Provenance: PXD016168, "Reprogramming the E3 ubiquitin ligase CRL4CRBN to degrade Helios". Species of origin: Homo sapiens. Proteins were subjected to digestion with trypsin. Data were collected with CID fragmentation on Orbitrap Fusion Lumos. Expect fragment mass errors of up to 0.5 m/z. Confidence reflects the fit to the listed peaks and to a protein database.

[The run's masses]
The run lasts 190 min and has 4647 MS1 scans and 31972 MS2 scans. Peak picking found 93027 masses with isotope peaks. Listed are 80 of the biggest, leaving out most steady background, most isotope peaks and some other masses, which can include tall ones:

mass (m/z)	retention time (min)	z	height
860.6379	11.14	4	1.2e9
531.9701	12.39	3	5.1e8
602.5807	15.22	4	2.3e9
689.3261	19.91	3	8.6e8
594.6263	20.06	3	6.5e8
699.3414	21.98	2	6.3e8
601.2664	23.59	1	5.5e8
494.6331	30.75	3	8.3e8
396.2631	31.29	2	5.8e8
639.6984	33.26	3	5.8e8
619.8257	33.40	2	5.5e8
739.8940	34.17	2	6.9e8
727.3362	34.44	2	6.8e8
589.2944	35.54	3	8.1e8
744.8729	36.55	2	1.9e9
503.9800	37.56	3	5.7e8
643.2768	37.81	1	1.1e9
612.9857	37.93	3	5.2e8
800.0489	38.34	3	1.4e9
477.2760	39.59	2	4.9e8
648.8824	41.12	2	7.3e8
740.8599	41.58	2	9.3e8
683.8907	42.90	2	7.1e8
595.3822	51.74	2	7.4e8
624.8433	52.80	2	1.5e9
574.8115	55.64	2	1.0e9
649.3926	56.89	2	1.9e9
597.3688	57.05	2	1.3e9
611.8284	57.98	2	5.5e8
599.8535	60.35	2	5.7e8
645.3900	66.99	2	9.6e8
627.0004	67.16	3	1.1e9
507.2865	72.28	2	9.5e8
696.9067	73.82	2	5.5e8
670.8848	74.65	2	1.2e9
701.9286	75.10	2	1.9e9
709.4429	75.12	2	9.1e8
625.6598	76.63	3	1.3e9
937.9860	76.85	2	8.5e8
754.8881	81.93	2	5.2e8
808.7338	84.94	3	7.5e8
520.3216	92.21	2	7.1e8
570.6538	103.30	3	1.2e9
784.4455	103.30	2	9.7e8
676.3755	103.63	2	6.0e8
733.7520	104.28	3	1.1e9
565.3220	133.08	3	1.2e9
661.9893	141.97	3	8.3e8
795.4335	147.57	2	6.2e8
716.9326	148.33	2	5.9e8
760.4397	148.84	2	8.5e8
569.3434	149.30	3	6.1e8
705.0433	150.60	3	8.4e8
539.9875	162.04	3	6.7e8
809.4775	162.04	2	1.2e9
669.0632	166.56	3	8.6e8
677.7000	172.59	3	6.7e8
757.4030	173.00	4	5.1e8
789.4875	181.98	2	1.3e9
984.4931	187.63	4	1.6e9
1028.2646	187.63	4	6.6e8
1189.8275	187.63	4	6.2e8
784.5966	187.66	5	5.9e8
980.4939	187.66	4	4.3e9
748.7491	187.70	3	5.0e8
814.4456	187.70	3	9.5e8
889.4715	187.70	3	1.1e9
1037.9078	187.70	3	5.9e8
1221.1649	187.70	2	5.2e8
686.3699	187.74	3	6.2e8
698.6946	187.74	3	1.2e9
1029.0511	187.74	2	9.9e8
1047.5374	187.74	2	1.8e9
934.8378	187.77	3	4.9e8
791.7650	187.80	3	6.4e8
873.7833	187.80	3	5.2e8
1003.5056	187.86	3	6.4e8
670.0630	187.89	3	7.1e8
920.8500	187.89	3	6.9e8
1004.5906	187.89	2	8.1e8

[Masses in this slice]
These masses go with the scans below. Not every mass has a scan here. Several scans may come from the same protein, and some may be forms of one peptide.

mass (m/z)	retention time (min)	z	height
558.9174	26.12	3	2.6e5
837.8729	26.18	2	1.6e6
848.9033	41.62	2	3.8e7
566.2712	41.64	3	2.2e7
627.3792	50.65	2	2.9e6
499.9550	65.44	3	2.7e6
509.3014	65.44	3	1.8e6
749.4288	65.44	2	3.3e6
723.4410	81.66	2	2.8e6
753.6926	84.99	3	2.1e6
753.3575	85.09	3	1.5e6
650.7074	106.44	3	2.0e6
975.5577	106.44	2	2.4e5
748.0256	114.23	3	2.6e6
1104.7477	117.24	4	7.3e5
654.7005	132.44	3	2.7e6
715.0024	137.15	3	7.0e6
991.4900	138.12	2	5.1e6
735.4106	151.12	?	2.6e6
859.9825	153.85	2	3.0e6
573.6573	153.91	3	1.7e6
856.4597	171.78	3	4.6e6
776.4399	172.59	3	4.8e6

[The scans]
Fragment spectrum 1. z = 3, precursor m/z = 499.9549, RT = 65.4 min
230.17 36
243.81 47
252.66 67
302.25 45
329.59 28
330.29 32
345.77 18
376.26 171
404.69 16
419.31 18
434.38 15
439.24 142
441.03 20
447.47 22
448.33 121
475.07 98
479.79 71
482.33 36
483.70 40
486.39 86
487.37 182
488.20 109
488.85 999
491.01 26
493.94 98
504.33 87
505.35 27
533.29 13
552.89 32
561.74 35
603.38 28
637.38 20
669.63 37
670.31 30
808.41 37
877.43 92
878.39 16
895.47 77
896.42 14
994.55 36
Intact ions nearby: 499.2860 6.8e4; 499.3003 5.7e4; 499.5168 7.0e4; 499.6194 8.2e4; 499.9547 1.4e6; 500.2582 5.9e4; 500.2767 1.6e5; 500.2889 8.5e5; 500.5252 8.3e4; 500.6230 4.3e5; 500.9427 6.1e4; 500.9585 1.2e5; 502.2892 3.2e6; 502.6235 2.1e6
Call: [TMT6plex]-YMIGNSVQK[TMT6plex] (confident, 99%)
Source protein: Erbin (ERBIN, Q96RT1)
Assigned peaks: y2(2+) 252.66; y3(2+) 302.25; y1 376.26; b6-H2O(2+) 439.24; b6(2+) 448.33; y2-H2O 486.39; y2-NH3 487.37; b7-H2O(2+) 488.85; p-H2O(3+) 493.94; y2 504.33; y2 isotope 505.35; b8-H2O(2+) 552.89; b8(2+) 561.74; y3 603.38; b3 637.38; b5 808.41; b6-H2O 877.43; b6 895.47; b6 isotope 896.42; b7 994.55

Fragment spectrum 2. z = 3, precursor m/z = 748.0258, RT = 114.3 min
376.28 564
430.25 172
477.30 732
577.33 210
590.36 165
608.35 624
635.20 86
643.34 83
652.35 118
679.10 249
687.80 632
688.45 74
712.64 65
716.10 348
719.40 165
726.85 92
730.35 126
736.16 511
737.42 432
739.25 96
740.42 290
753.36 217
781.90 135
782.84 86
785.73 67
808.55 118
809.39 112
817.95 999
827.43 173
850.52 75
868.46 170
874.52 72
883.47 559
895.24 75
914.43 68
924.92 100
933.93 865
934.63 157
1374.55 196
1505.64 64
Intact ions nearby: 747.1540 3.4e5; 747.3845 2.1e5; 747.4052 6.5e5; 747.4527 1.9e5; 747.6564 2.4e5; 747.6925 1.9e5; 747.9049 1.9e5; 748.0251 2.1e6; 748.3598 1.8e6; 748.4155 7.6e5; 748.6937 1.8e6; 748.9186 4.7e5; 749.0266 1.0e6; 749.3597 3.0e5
Call: [TMT6plex]-TVFYSSC[Carbamidomethyl]NDAMEMTK[TMT6plex] (confident, 99%)
Source protein: Outer kinetochore KNL1 complex subunit KNL1 (KNL1, Q8NG31)
Assigned peaks: y1 376.28; b2 430.25; y2 477.30; b3 577.33; y3-H2O 590.36; y3 608.35; b9-H2O(2+) 643.34; b9(2+) 652.35; b10(2+) 687.80; y4-H2O 719.40; y4 737.42; b4 740.42; b11(2+) 753.36; b12(2+) 817.95; b5 827.43; y5-H2O 850.52; y5 868.46; b13-H2O(2+) 874.52; b13(2+) 883.47; b6 914.43; b14-H2O(2+) 924.92; b14(2+) 933.93; b10 1374.55; b11 1505.64

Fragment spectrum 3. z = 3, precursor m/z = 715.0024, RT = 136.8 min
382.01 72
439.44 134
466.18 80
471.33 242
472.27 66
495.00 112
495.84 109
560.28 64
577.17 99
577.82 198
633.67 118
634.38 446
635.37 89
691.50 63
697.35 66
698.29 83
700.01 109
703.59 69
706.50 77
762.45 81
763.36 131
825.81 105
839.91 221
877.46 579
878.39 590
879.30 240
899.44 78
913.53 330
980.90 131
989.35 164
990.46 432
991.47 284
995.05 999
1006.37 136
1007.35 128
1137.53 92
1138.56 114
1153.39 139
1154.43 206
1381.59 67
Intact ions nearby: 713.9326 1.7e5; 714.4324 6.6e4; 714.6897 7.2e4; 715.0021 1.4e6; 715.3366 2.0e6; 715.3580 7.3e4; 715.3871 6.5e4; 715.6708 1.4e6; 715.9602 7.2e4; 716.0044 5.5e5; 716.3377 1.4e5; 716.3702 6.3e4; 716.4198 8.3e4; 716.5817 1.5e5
Call: [TMT6plex]-QIYQDLFQDC[Carbamidomethyl]HFYH (confident, 99%)
Source protein: Outer kinetochore KNL1 complex subunit KNL1 (KNL1, Q8NG31)
Assigned peaks: b5(2+) or y6(2+) 439.44; y3 466.18; b2 471.33; b2 isotope 472.27; b7-H2O(2+) 560.28; y8(2+) 577.17; y9(2+) or b8(2+) 633.67; b3 634.38; b3 isotope 635.37; b4 762.45; y5 763.36; b5 877.46; y6 878.39; y6 isotope 879.30; y7-NH3 989.35; b6 990.46; b6 isotope 991.47; y7 1006.37; b7 1137.53; y8 1153.39; y10 1381.59

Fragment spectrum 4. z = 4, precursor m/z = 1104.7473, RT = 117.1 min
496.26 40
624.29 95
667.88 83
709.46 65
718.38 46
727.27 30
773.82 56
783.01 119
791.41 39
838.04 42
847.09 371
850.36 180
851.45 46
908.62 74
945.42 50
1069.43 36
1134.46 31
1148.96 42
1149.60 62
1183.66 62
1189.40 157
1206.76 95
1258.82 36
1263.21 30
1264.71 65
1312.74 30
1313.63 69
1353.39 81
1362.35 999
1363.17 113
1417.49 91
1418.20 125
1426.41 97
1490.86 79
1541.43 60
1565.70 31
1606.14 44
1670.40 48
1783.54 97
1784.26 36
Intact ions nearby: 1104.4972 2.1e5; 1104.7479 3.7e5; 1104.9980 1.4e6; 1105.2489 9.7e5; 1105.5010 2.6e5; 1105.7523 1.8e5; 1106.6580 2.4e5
Call: [TMT6plex]-EHQPEPEEETEQPTLDYNDQIEREDYEDFEYIR isolated at M+1 (confident, 98%)
Source protein: Adipocyte enhancer-binding protein 1 (AEBP1, Q8IUX7)
Assigned peaks: b2 496.26; b3 624.29; b9(2+) 667.88; y5-H2O 709.46; b10(2+) 718.38; y5 727.27; b11(2+) 783.01; b12(2+) 847.09; b5 850.36; b5 isotope 851.45; y21(3+) 908.62; y8 1134.46; y28(3+) or b18-H2O(2+) 1189.40; y18(2+) 1206.76; y19(2+) 1263.21; y30(3+) 1264.71; y20(2+) 1313.63; y21-H2O(2+) or y32(3+) 1353.39; y21(2+) 1362.35; y22(2+) 1426.41; y23(2+) 1490.86; y24(2+) 1541.43; y26(2+) 1670.40; y28(2+) 1783.54

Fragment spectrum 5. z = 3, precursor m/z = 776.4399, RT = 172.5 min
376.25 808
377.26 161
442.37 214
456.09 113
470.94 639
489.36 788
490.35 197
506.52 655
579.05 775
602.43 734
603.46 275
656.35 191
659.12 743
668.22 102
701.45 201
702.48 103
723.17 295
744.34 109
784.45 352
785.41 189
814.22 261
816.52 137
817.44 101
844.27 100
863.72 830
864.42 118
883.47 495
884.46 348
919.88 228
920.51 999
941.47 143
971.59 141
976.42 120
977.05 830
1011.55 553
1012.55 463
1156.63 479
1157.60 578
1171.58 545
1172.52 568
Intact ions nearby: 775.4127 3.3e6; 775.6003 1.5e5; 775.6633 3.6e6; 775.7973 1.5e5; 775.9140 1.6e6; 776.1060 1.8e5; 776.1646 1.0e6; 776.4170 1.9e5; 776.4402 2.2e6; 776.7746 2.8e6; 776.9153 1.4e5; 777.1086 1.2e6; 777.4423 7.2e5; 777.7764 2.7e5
Call: [TMT6plex]-IEALQVGAC[Carbamidomethyl]PDQDVLLK[TMT6plex] (confident, 99%)
Source protein: Sacsin (SACS, Q9NZJ4)
Assigned peaks: y1 376.25; y1 isotope 377.26; b6(2+) 442.37; y2 489.36; y2 isotope 490.35; b8(2+) 506.52; y8(2+) 579.05; y3 602.43; y3 isotope 603.46; b4 656.35; y9(2+) 659.12; y4 701.45; y4 isotope 702.48; y11(2+) 723.17; b5 784.45; b5 isotope 785.41; b13(2+) 814.22; y5 816.52; b14(2+) 863.72; b6 883.47; b6 isotope 884.46; b16(2+) 976.42; b8 1011.55; y8 1156.63; b9 1171.58

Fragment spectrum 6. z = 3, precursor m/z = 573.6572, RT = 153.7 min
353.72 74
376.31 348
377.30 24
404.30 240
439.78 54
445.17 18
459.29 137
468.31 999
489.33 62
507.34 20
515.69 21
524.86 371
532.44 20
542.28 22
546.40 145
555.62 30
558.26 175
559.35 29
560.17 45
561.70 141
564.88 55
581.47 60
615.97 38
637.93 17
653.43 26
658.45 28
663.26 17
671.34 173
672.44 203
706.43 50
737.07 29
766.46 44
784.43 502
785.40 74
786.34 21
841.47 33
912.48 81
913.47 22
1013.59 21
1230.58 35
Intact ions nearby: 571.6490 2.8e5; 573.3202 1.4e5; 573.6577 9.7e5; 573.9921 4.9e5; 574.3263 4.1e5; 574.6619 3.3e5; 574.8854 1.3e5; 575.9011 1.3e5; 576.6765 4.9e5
Call: [TMT6plex]-IM[Oxidation]SETYM[Oxidation]LIK[TMT6plex] (probable, 90%)
Source protein: Calcineurin-binding protein cabin-1 (CABIN1, Q9Y6J0)
Assigned peaks: y1 376.31; y1 isotope 377.30; b5(2+) 404.30; y2 489.33; y6(2+) 507.34; b9(2+) 672.44; b4 706.43; y5 912.48; y5 isotope 913.47; y6 1013.59; b8 1230.58

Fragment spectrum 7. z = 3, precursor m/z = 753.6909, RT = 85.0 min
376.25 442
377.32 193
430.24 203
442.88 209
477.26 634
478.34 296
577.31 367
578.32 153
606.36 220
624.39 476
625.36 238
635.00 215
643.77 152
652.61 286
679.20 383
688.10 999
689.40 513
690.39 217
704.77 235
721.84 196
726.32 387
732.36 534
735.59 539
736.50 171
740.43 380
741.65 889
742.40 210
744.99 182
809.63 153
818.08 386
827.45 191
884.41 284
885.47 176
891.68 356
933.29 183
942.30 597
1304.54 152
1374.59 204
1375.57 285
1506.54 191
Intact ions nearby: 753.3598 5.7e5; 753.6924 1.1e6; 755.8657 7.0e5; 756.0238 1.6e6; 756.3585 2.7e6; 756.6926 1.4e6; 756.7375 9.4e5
Call: [TMT6plex]-TVFYSSC[Carbamidomethyl]NDAMEM[Oxidation]TK[TMT6plex] isolated at M+1 (probable, 90%) or [TMT6plex]-TVFYSSC[Carbamidomethyl]N[Deamidated]DAMEM[Oxidation]TK[TMT6plex] (unlikely, 5%)
Source protein: Outer kinetochore KNL1 complex subunit KNL1 (KNL1, Q8NG31)
Assigned peaks for the first candidate: y1 376.25; b2 430.24; y5(2+) 442.88; y2 477.26; b3 577.31; b3 isotope 578.32; y3-H2O 606.36; y3 624.39; y3 isotope 625.36; b9-H2O(2+) or b9-NH3(2+) 643.77; b9(2+) 652.61; b10(2+) 688.10; b4 740.43; b12(2+) 818.08; b5 827.45; y5 884.41; y5 isotope 885.47; b13(2+) 891.68; b14(2+) 942.30; b10 1374.59

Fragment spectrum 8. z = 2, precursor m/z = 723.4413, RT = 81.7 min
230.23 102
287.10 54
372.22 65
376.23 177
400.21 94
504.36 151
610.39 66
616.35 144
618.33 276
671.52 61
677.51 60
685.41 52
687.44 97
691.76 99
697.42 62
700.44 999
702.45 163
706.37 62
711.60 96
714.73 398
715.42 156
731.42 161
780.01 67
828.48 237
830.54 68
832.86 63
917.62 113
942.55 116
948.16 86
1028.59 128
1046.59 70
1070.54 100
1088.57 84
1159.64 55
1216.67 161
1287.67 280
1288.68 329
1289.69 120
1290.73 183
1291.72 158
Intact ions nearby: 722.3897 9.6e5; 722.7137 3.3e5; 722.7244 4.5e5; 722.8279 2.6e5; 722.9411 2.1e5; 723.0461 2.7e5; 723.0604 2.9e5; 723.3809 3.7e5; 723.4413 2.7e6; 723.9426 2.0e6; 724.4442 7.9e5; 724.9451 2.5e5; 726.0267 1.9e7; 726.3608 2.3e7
Call: [TMT6plex]-GLT[Formyl]SVINQK[TMT6plex] (likely, 70%) or [TMT6plex]-GLTS[Formyl]VINQK[TMT6plex] (unlikely, 20%)
Source protein: L-lactate dehydrogenase B chain (LDHB, P07195)
Assigned peaks for the first candidate: b1 287.10; a2 372.22; y1 376.23; b2 400.21; y2 504.36; b4 616.35; y3 618.33; a5 687.44; b5-H2O 697.42; p-H2O(2+) 714.73; b5 715.42; y4 731.42; b6 828.48; y5 830.54; y6 917.62; b7 942.55; y7-H2O 1028.59; y7 1046.59; b8 1070.54; y8 1159.64

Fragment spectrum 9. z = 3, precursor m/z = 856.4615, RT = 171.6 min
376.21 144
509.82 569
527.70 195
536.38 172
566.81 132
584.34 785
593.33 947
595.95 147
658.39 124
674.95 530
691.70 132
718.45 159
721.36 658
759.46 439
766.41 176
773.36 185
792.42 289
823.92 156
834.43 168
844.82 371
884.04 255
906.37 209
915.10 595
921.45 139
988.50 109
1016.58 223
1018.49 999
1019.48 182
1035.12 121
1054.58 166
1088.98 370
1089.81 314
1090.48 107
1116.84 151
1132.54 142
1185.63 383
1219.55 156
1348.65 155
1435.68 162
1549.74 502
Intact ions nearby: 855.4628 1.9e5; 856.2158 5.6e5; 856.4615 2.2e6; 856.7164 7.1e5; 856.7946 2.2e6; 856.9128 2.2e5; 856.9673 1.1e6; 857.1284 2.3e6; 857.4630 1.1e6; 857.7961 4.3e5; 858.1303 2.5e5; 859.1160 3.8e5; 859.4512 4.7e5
Call: [TMT6plex]-ILAMTPESIYSNPSIQGC[Carbamidomethyl]K[TMT6plex] (confident, 99%)
Source protein: Outer kinetochore KNL1 complex subunit KNL1 (KNL1, Q8NG31)
Assigned peaks: y1 376.21; y7(2+) 509.82; y2 536.38; y8(2+) 566.81; b9-H2O(2+) 584.34; y3 593.33; b4 658.39; b10(2+) 674.95; y10(2+) 691.70; b11(2+) 718.45; y4 721.36; b5 759.46; b12-H2O(2+) 766.41; b13(2+) 823.92; y5 834.43; b15-H2O(2+) 915.10; y6 921.45; b16(2+) 988.50; b17(2+) 1016.58; y7 1018.49; y7 isotope 1019.48; b8-H2O 1054.58; y8 1132.54; b9 1185.63; y9 1219.55; b10 1348.65; b11 1435.68; b12 1549.74

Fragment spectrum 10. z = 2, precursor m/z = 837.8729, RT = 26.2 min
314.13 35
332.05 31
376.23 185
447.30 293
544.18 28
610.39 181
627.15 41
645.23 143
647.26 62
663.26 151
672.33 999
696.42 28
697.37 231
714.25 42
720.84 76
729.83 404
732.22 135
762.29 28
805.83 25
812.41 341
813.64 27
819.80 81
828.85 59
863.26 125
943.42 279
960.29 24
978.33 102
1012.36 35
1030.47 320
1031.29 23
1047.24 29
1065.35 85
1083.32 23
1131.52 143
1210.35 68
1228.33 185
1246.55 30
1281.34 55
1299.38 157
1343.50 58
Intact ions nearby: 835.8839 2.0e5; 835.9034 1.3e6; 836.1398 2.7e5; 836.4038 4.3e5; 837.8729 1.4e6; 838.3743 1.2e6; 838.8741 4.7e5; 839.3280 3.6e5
Call: SEDPDTSMDSYAK[TMT6plex] (confident, 99%)
Source protein: Carnitine O-palmitoyltransferase 1, liver isoform (CPT1A, P50416)
Assigned peaks: b3-H2O 314.13; b3 332.05; y1 376.23; y2 447.30; b5 544.18; y3 610.39; b6-H2O 627.15; b6 645.23; y10-H2O(2+) 663.26; y10(2+) 672.33; y4 697.37; b7-H2O 714.25; y11-H2O(2+) 720.84; y11(2+) 729.83; b7 732.22; y5 812.41; p-H2O(2+) 828.85; b8 863.26; y6 943.42; b9-H2O 960.29; b9 978.33; y7-H2O 1012.36; y7 1030.47; y7 isotope 1031.29; b10-H2O 1047.24; b10 1065.35; y8 1131.52; b11-H2O 1210.35; b11 1228.33; y9 1246.55; b12-H2O 1281.34; b12 1299.38; y10 1343.50

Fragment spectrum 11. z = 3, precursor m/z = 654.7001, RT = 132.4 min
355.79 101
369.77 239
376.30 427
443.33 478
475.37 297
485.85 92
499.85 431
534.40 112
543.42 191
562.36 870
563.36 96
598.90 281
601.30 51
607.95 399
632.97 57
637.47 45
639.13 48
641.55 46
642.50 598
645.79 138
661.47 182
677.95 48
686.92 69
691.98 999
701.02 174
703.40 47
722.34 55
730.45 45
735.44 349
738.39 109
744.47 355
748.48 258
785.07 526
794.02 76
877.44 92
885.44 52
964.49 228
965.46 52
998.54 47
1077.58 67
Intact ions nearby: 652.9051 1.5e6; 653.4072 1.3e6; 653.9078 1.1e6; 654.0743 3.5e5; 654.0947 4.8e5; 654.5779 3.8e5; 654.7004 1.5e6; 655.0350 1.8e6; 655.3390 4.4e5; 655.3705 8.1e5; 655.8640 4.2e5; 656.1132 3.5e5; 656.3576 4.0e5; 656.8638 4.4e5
Call: [TMT6plex]-NAWHFISESVSVK[TMT6plex] (confident, 99%)
Source protein: Sacsin (SACS, Q9NZJ4)
Assigned peaks: b4(2+) 369.77; y1 376.30; b5(2+) 443.33; y2 475.37; b6(2+) 499.85; b7-H2O(2+) or y12-H2O(3+) 534.40; b7(2+) 543.42; y3 562.36; y3 isotope 563.36; b8-H2O(2+) 598.90; b3 601.30; b8(2+) 607.95; b9-H2O(2+) 642.50; y4 661.47; b10-H2O(2+) 691.98; b10(2+) 701.02; y5-H2O 730.45; b11-H2O(2+) 735.44; b4 738.39; b11(2+) 744.47; y5 748.48; b12-H2O(2+) 785.07; b12(2+) 794.02; y6 877.44; b5 885.44; y7 964.49; y7 isotope 965.46; b6 998.54; y8 1077.58

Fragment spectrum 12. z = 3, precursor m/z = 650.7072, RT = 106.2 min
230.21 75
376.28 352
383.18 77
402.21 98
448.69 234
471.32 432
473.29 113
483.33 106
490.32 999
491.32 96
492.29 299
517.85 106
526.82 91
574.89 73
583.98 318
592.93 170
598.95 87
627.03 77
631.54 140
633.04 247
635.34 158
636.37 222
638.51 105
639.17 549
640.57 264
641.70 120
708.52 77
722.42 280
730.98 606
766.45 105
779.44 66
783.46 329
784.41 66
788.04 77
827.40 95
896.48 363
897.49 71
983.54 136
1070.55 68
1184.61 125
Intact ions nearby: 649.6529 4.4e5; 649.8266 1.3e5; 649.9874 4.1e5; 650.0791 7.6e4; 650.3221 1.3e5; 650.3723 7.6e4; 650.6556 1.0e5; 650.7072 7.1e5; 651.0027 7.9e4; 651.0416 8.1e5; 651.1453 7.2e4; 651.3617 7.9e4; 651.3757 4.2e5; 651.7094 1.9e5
Call: [TMT6plex]-LQPSQLSSNLYNK[TMT6plex] (confident, 99%)
Source protein: Sacsin (SACS, Q9NZJ4)
Assigned peaks: y1 376.28; b6(2+) 448.69; b2 471.32; y2-NH3 473.29; b7-H2O(2+) 483.33; y2 490.32; y2 isotope 491.32; b7(2+) 492.29; b8-H2O(2+) 526.82; b9-H2O(2+) or y8(2+) 583.98; b9(2+) 592.93; y3-H2O 635.34; y3-NH3 636.37; b10-H2O(2+) 640.57; b11(2+) 730.98; y4 766.45; b5 783.46; b5 isotope 784.41; b12(2+) 788.04; b6 896.48; b6 isotope 897.49; b7 983.54; b8 1070.55; b9 1184.61

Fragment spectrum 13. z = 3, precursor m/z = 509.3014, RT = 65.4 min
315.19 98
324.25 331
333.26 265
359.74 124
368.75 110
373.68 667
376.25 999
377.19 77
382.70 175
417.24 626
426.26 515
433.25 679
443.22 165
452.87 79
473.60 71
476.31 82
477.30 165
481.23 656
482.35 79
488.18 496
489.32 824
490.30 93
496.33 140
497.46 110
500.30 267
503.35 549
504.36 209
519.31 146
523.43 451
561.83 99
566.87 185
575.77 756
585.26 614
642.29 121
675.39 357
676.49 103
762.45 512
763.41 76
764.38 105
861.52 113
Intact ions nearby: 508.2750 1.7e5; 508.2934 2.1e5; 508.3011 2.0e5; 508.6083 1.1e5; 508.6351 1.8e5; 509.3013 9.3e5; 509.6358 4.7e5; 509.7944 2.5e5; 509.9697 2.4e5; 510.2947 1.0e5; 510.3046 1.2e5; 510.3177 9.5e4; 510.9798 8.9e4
Call: [TMT6plex]-NHPSVSWLK[TMT6plex] (confident, 99%)
Source protein: Sacsin (SACS, Q9NZJ4)
Assigned peaks: b4-H2O(2+) 324.25; b4(2+) 333.26; y1 376.25; y1 isotope 377.19; b5(2+) 382.70; b6(2+) 426.26; b2 481.23; b2 isotope 482.35; y2 489.32; y2 isotope 490.30; p-H2O(3+) 503.35; b7(2+) 519.31; y7(2+) 523.43; b8-H2O(2+) 566.87; b8(2+) 575.77; y3 675.39; y3 isotope 676.49; y4 762.45; y4 isotope 763.41; b5 764.38; y5 861.52

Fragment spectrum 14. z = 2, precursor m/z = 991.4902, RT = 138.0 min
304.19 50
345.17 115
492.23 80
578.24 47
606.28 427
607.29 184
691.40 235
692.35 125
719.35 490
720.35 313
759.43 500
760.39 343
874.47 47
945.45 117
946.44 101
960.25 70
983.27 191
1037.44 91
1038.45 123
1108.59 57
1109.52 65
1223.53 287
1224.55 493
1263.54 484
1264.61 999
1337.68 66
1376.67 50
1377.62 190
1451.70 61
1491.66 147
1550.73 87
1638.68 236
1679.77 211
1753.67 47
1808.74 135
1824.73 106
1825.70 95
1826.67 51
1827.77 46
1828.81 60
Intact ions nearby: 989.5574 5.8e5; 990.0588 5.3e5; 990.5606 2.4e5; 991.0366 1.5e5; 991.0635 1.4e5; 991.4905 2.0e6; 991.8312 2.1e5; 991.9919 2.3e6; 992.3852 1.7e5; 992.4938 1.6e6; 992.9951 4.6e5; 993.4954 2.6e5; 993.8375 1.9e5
Call: [TMT6plex]-DFNLPEYDLNVEER (confident, 99%)
Source protein: Erbin (ERBIN, Q96RT1)
Assigned peaks: y2 304.19; b1 345.17; b2 492.23; a3 578.24; b3 606.28; b3 isotope 607.29; a4 691.40; b4 719.35; y6 759.43; y7 874.47; b6 945.45; p-NH3(2+) 983.27; y8 1037.44; b7 1108.59; b8 1223.53; y10 1263.54; y11 1376.67

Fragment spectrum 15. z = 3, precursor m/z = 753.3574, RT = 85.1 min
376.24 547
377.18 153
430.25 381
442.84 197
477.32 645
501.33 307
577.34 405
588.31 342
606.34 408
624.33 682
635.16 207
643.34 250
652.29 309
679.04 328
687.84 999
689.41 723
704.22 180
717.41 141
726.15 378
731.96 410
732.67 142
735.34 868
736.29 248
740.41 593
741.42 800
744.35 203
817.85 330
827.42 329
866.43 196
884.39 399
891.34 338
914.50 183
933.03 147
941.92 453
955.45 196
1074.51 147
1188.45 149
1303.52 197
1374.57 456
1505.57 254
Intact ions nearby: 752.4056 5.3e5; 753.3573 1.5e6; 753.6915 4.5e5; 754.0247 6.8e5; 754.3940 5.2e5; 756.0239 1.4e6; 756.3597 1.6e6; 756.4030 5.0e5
Relative to scan 2, the neutral mass is about 15.99 Da heavier. The peaks in common include scan 2's b6, b9(2+), b10, b10(2+), b11, b12(2+), y1 and y2. Shifted by that mass, divided by the ion's charge: scan 2's b13(2+) to 891.34, b14(2+) to 941.92, y3 to 624.33, y5 to 884.39.
Call: [TMT6plex]-TVFYSSC[Carbamidomethyl]NDAMEM[Oxidation]TK[TMT6plex] (confident, 99%)
Source protein: Outer kinetochore KNL1 complex subunit KNL1 (KNL1, Q8NG31)
Assigned peaks: y1 376.24; y1 isotope 377.18; b2 430.25; y5(2+) 442.84; y2 477.32; b3 577.34; y3-H2O 606.34; y3 624.33; b9-H2O(2+) 643.34; b9(2+) 652.29; b10-H2O(2+) 679.04; b10(2+) 687.84; b4 740.41; b11-H2O(2+) 744.35; b12(2+) 817.85; b5 827.42; y5-H2O 866.43; y5 884.39; b13(2+) 891.34; b6 914.50; b14-H2O(2+) 933.03; b14(2+) 941.92; y6 955.45; b7 1074.51; b8 1188.45; b9 1303.52; b10 1374.57; b11 1505.57

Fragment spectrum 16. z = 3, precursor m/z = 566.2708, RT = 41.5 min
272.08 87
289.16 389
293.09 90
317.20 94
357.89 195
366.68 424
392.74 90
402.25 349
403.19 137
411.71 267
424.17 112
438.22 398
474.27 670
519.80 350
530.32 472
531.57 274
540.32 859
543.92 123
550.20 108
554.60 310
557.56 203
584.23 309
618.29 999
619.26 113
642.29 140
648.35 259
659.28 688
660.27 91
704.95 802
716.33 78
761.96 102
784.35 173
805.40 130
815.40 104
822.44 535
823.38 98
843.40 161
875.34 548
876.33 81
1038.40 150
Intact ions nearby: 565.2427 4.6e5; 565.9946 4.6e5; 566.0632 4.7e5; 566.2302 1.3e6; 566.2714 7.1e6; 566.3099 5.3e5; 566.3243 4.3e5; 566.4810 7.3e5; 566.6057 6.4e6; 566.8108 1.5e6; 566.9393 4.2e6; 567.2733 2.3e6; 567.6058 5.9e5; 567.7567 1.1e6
Call: [TMT6plex]-VC[Carbamidomethyl]EPC[Carbamidomethyl]YEQLNR (confident, 99%)
Source protein: Hepatocyte growth factor-regulated tyrosine kinase substrate (HGS, O14964)
Assigned peaks: y2-NH3 272.08; y2 289.16; y3 402.25; y6(2+) 411.71; b5(2+) 438.22; b6(2+) 519.80; y4 530.32; y8(2+) 540.32; b7(2+) 584.23; b3 618.29; b3 isotope 619.26; y5-NH3 642.29; b8(2+) 648.35; y5 659.28; y5 isotope 660.27; b9(2+) 704.95; b10(2+) 761.96; y6-NH3 805.40; y6 822.44; y6 isotope 823.38; b5 875.34; b5 isotope 876.33; b6 1038.40

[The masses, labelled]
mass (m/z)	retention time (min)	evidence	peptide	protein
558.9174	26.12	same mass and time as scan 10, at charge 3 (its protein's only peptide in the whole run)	SEDPDTSMDSYAK[TMT6plex]	CPT1A (rests on one peptide)
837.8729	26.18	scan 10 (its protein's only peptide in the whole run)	SEDPDTSMDSYAK[TMT6plex]	CPT1A (rests on one peptide)
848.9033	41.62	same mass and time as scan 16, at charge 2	[TMT6plex]-VC[Carbamidomethyl]EPC[Carbamidomethyl]YEQLNR	HGS
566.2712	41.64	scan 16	[TMT6plex]-VC[Carbamidomethyl]EPC[Carbamidomethyl]YEQLNR	HGS
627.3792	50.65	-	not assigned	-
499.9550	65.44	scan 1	[TMT6plex]-YMIGNSVQK[TMT6plex]	ERBIN
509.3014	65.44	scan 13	[TMT6plex]-NHPSVSWLK[TMT6plex]	SACS
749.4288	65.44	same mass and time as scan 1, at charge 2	[TMT6plex]-YMIGNSVQK[TMT6plex]	ERBIN
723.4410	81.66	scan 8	[TMT6plex]-GLT[Formyl]SVINQK[TMT6plex] (site uncertain)	LDHB
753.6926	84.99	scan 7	[TMT6plex]-TVFYSSC[Carbamidomethyl]NDAMEM[Oxidation]TK[TMT6plex] isolated at M+1	KNL1
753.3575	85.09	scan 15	[TMT6plex]-TVFYSSC[Carbamidomethyl]NDAMEM[Oxidation]TK[TMT6plex]	KNL1
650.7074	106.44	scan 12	[TMT6plex]-LQPSQLSSNLYNK[TMT6plex]	SACS
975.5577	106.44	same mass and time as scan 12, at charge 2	[TMT6plex]-LQPSQLSSNLYNK[TMT6plex]	SACS
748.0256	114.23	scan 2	[TMT6plex]-TVFYSSC[Carbamidomethyl]NDAMEMTK[TMT6plex]	KNL1
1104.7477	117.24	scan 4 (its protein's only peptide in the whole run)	[TMT6plex]-EHQPEPEEETEQPTLDYNDQIEREDYEDFEYIR isolated at M+1	AEBP1 (rests on one peptide)
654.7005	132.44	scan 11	[TMT6plex]-NAWHFISESVSVK[TMT6plex]	SACS
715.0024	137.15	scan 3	[TMT6plex]-QIYQDLFQDC[Carbamidomethyl]HFYH	KNL1
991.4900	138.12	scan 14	[TMT6plex]-DFNLPEYDLNVEER	ERBIN
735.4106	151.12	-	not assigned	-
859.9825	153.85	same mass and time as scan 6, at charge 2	[TMT6plex]-IM[Oxidation]SETYM[Oxidation]LIK[TMT6plex]	CABIN1
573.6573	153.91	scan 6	[TMT6plex]-IM[Oxidation]SETYM[Oxidation]LIK[TMT6plex]	CABIN1
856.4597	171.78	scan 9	[TMT6plex]-ILAMTPESIYSNPSIQGC[Carbamidomethyl]K[TMT6plex]	KNL1
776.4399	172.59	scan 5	[TMT6plex]-IEALQVGAC[Carbamidomethyl]PDQDVLLK[TMT6plex]	SACS

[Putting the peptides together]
- Scans 1 and 14: 2 peptides of Erbin (ERBIN, Q96RT1). These scans cover residues 552-560 and 727-740 of its 1412 residues.
- Scans 2, 3, 7, 9 and 15: 3 peptides of Outer kinetochore KNL1 complex subunit KNL1 (KNL1, Q8NG31). These scans cover residues 434-467 and 2329-2342 of its 2342 residues.
- Scans 5, 11, 12 and 13: 4 peptides of Sacsin (SACS, Q9NZJ4). These scans cover residues 277-289, 772-780, 1110-1126 and 3246-3258 of its 4579 residues.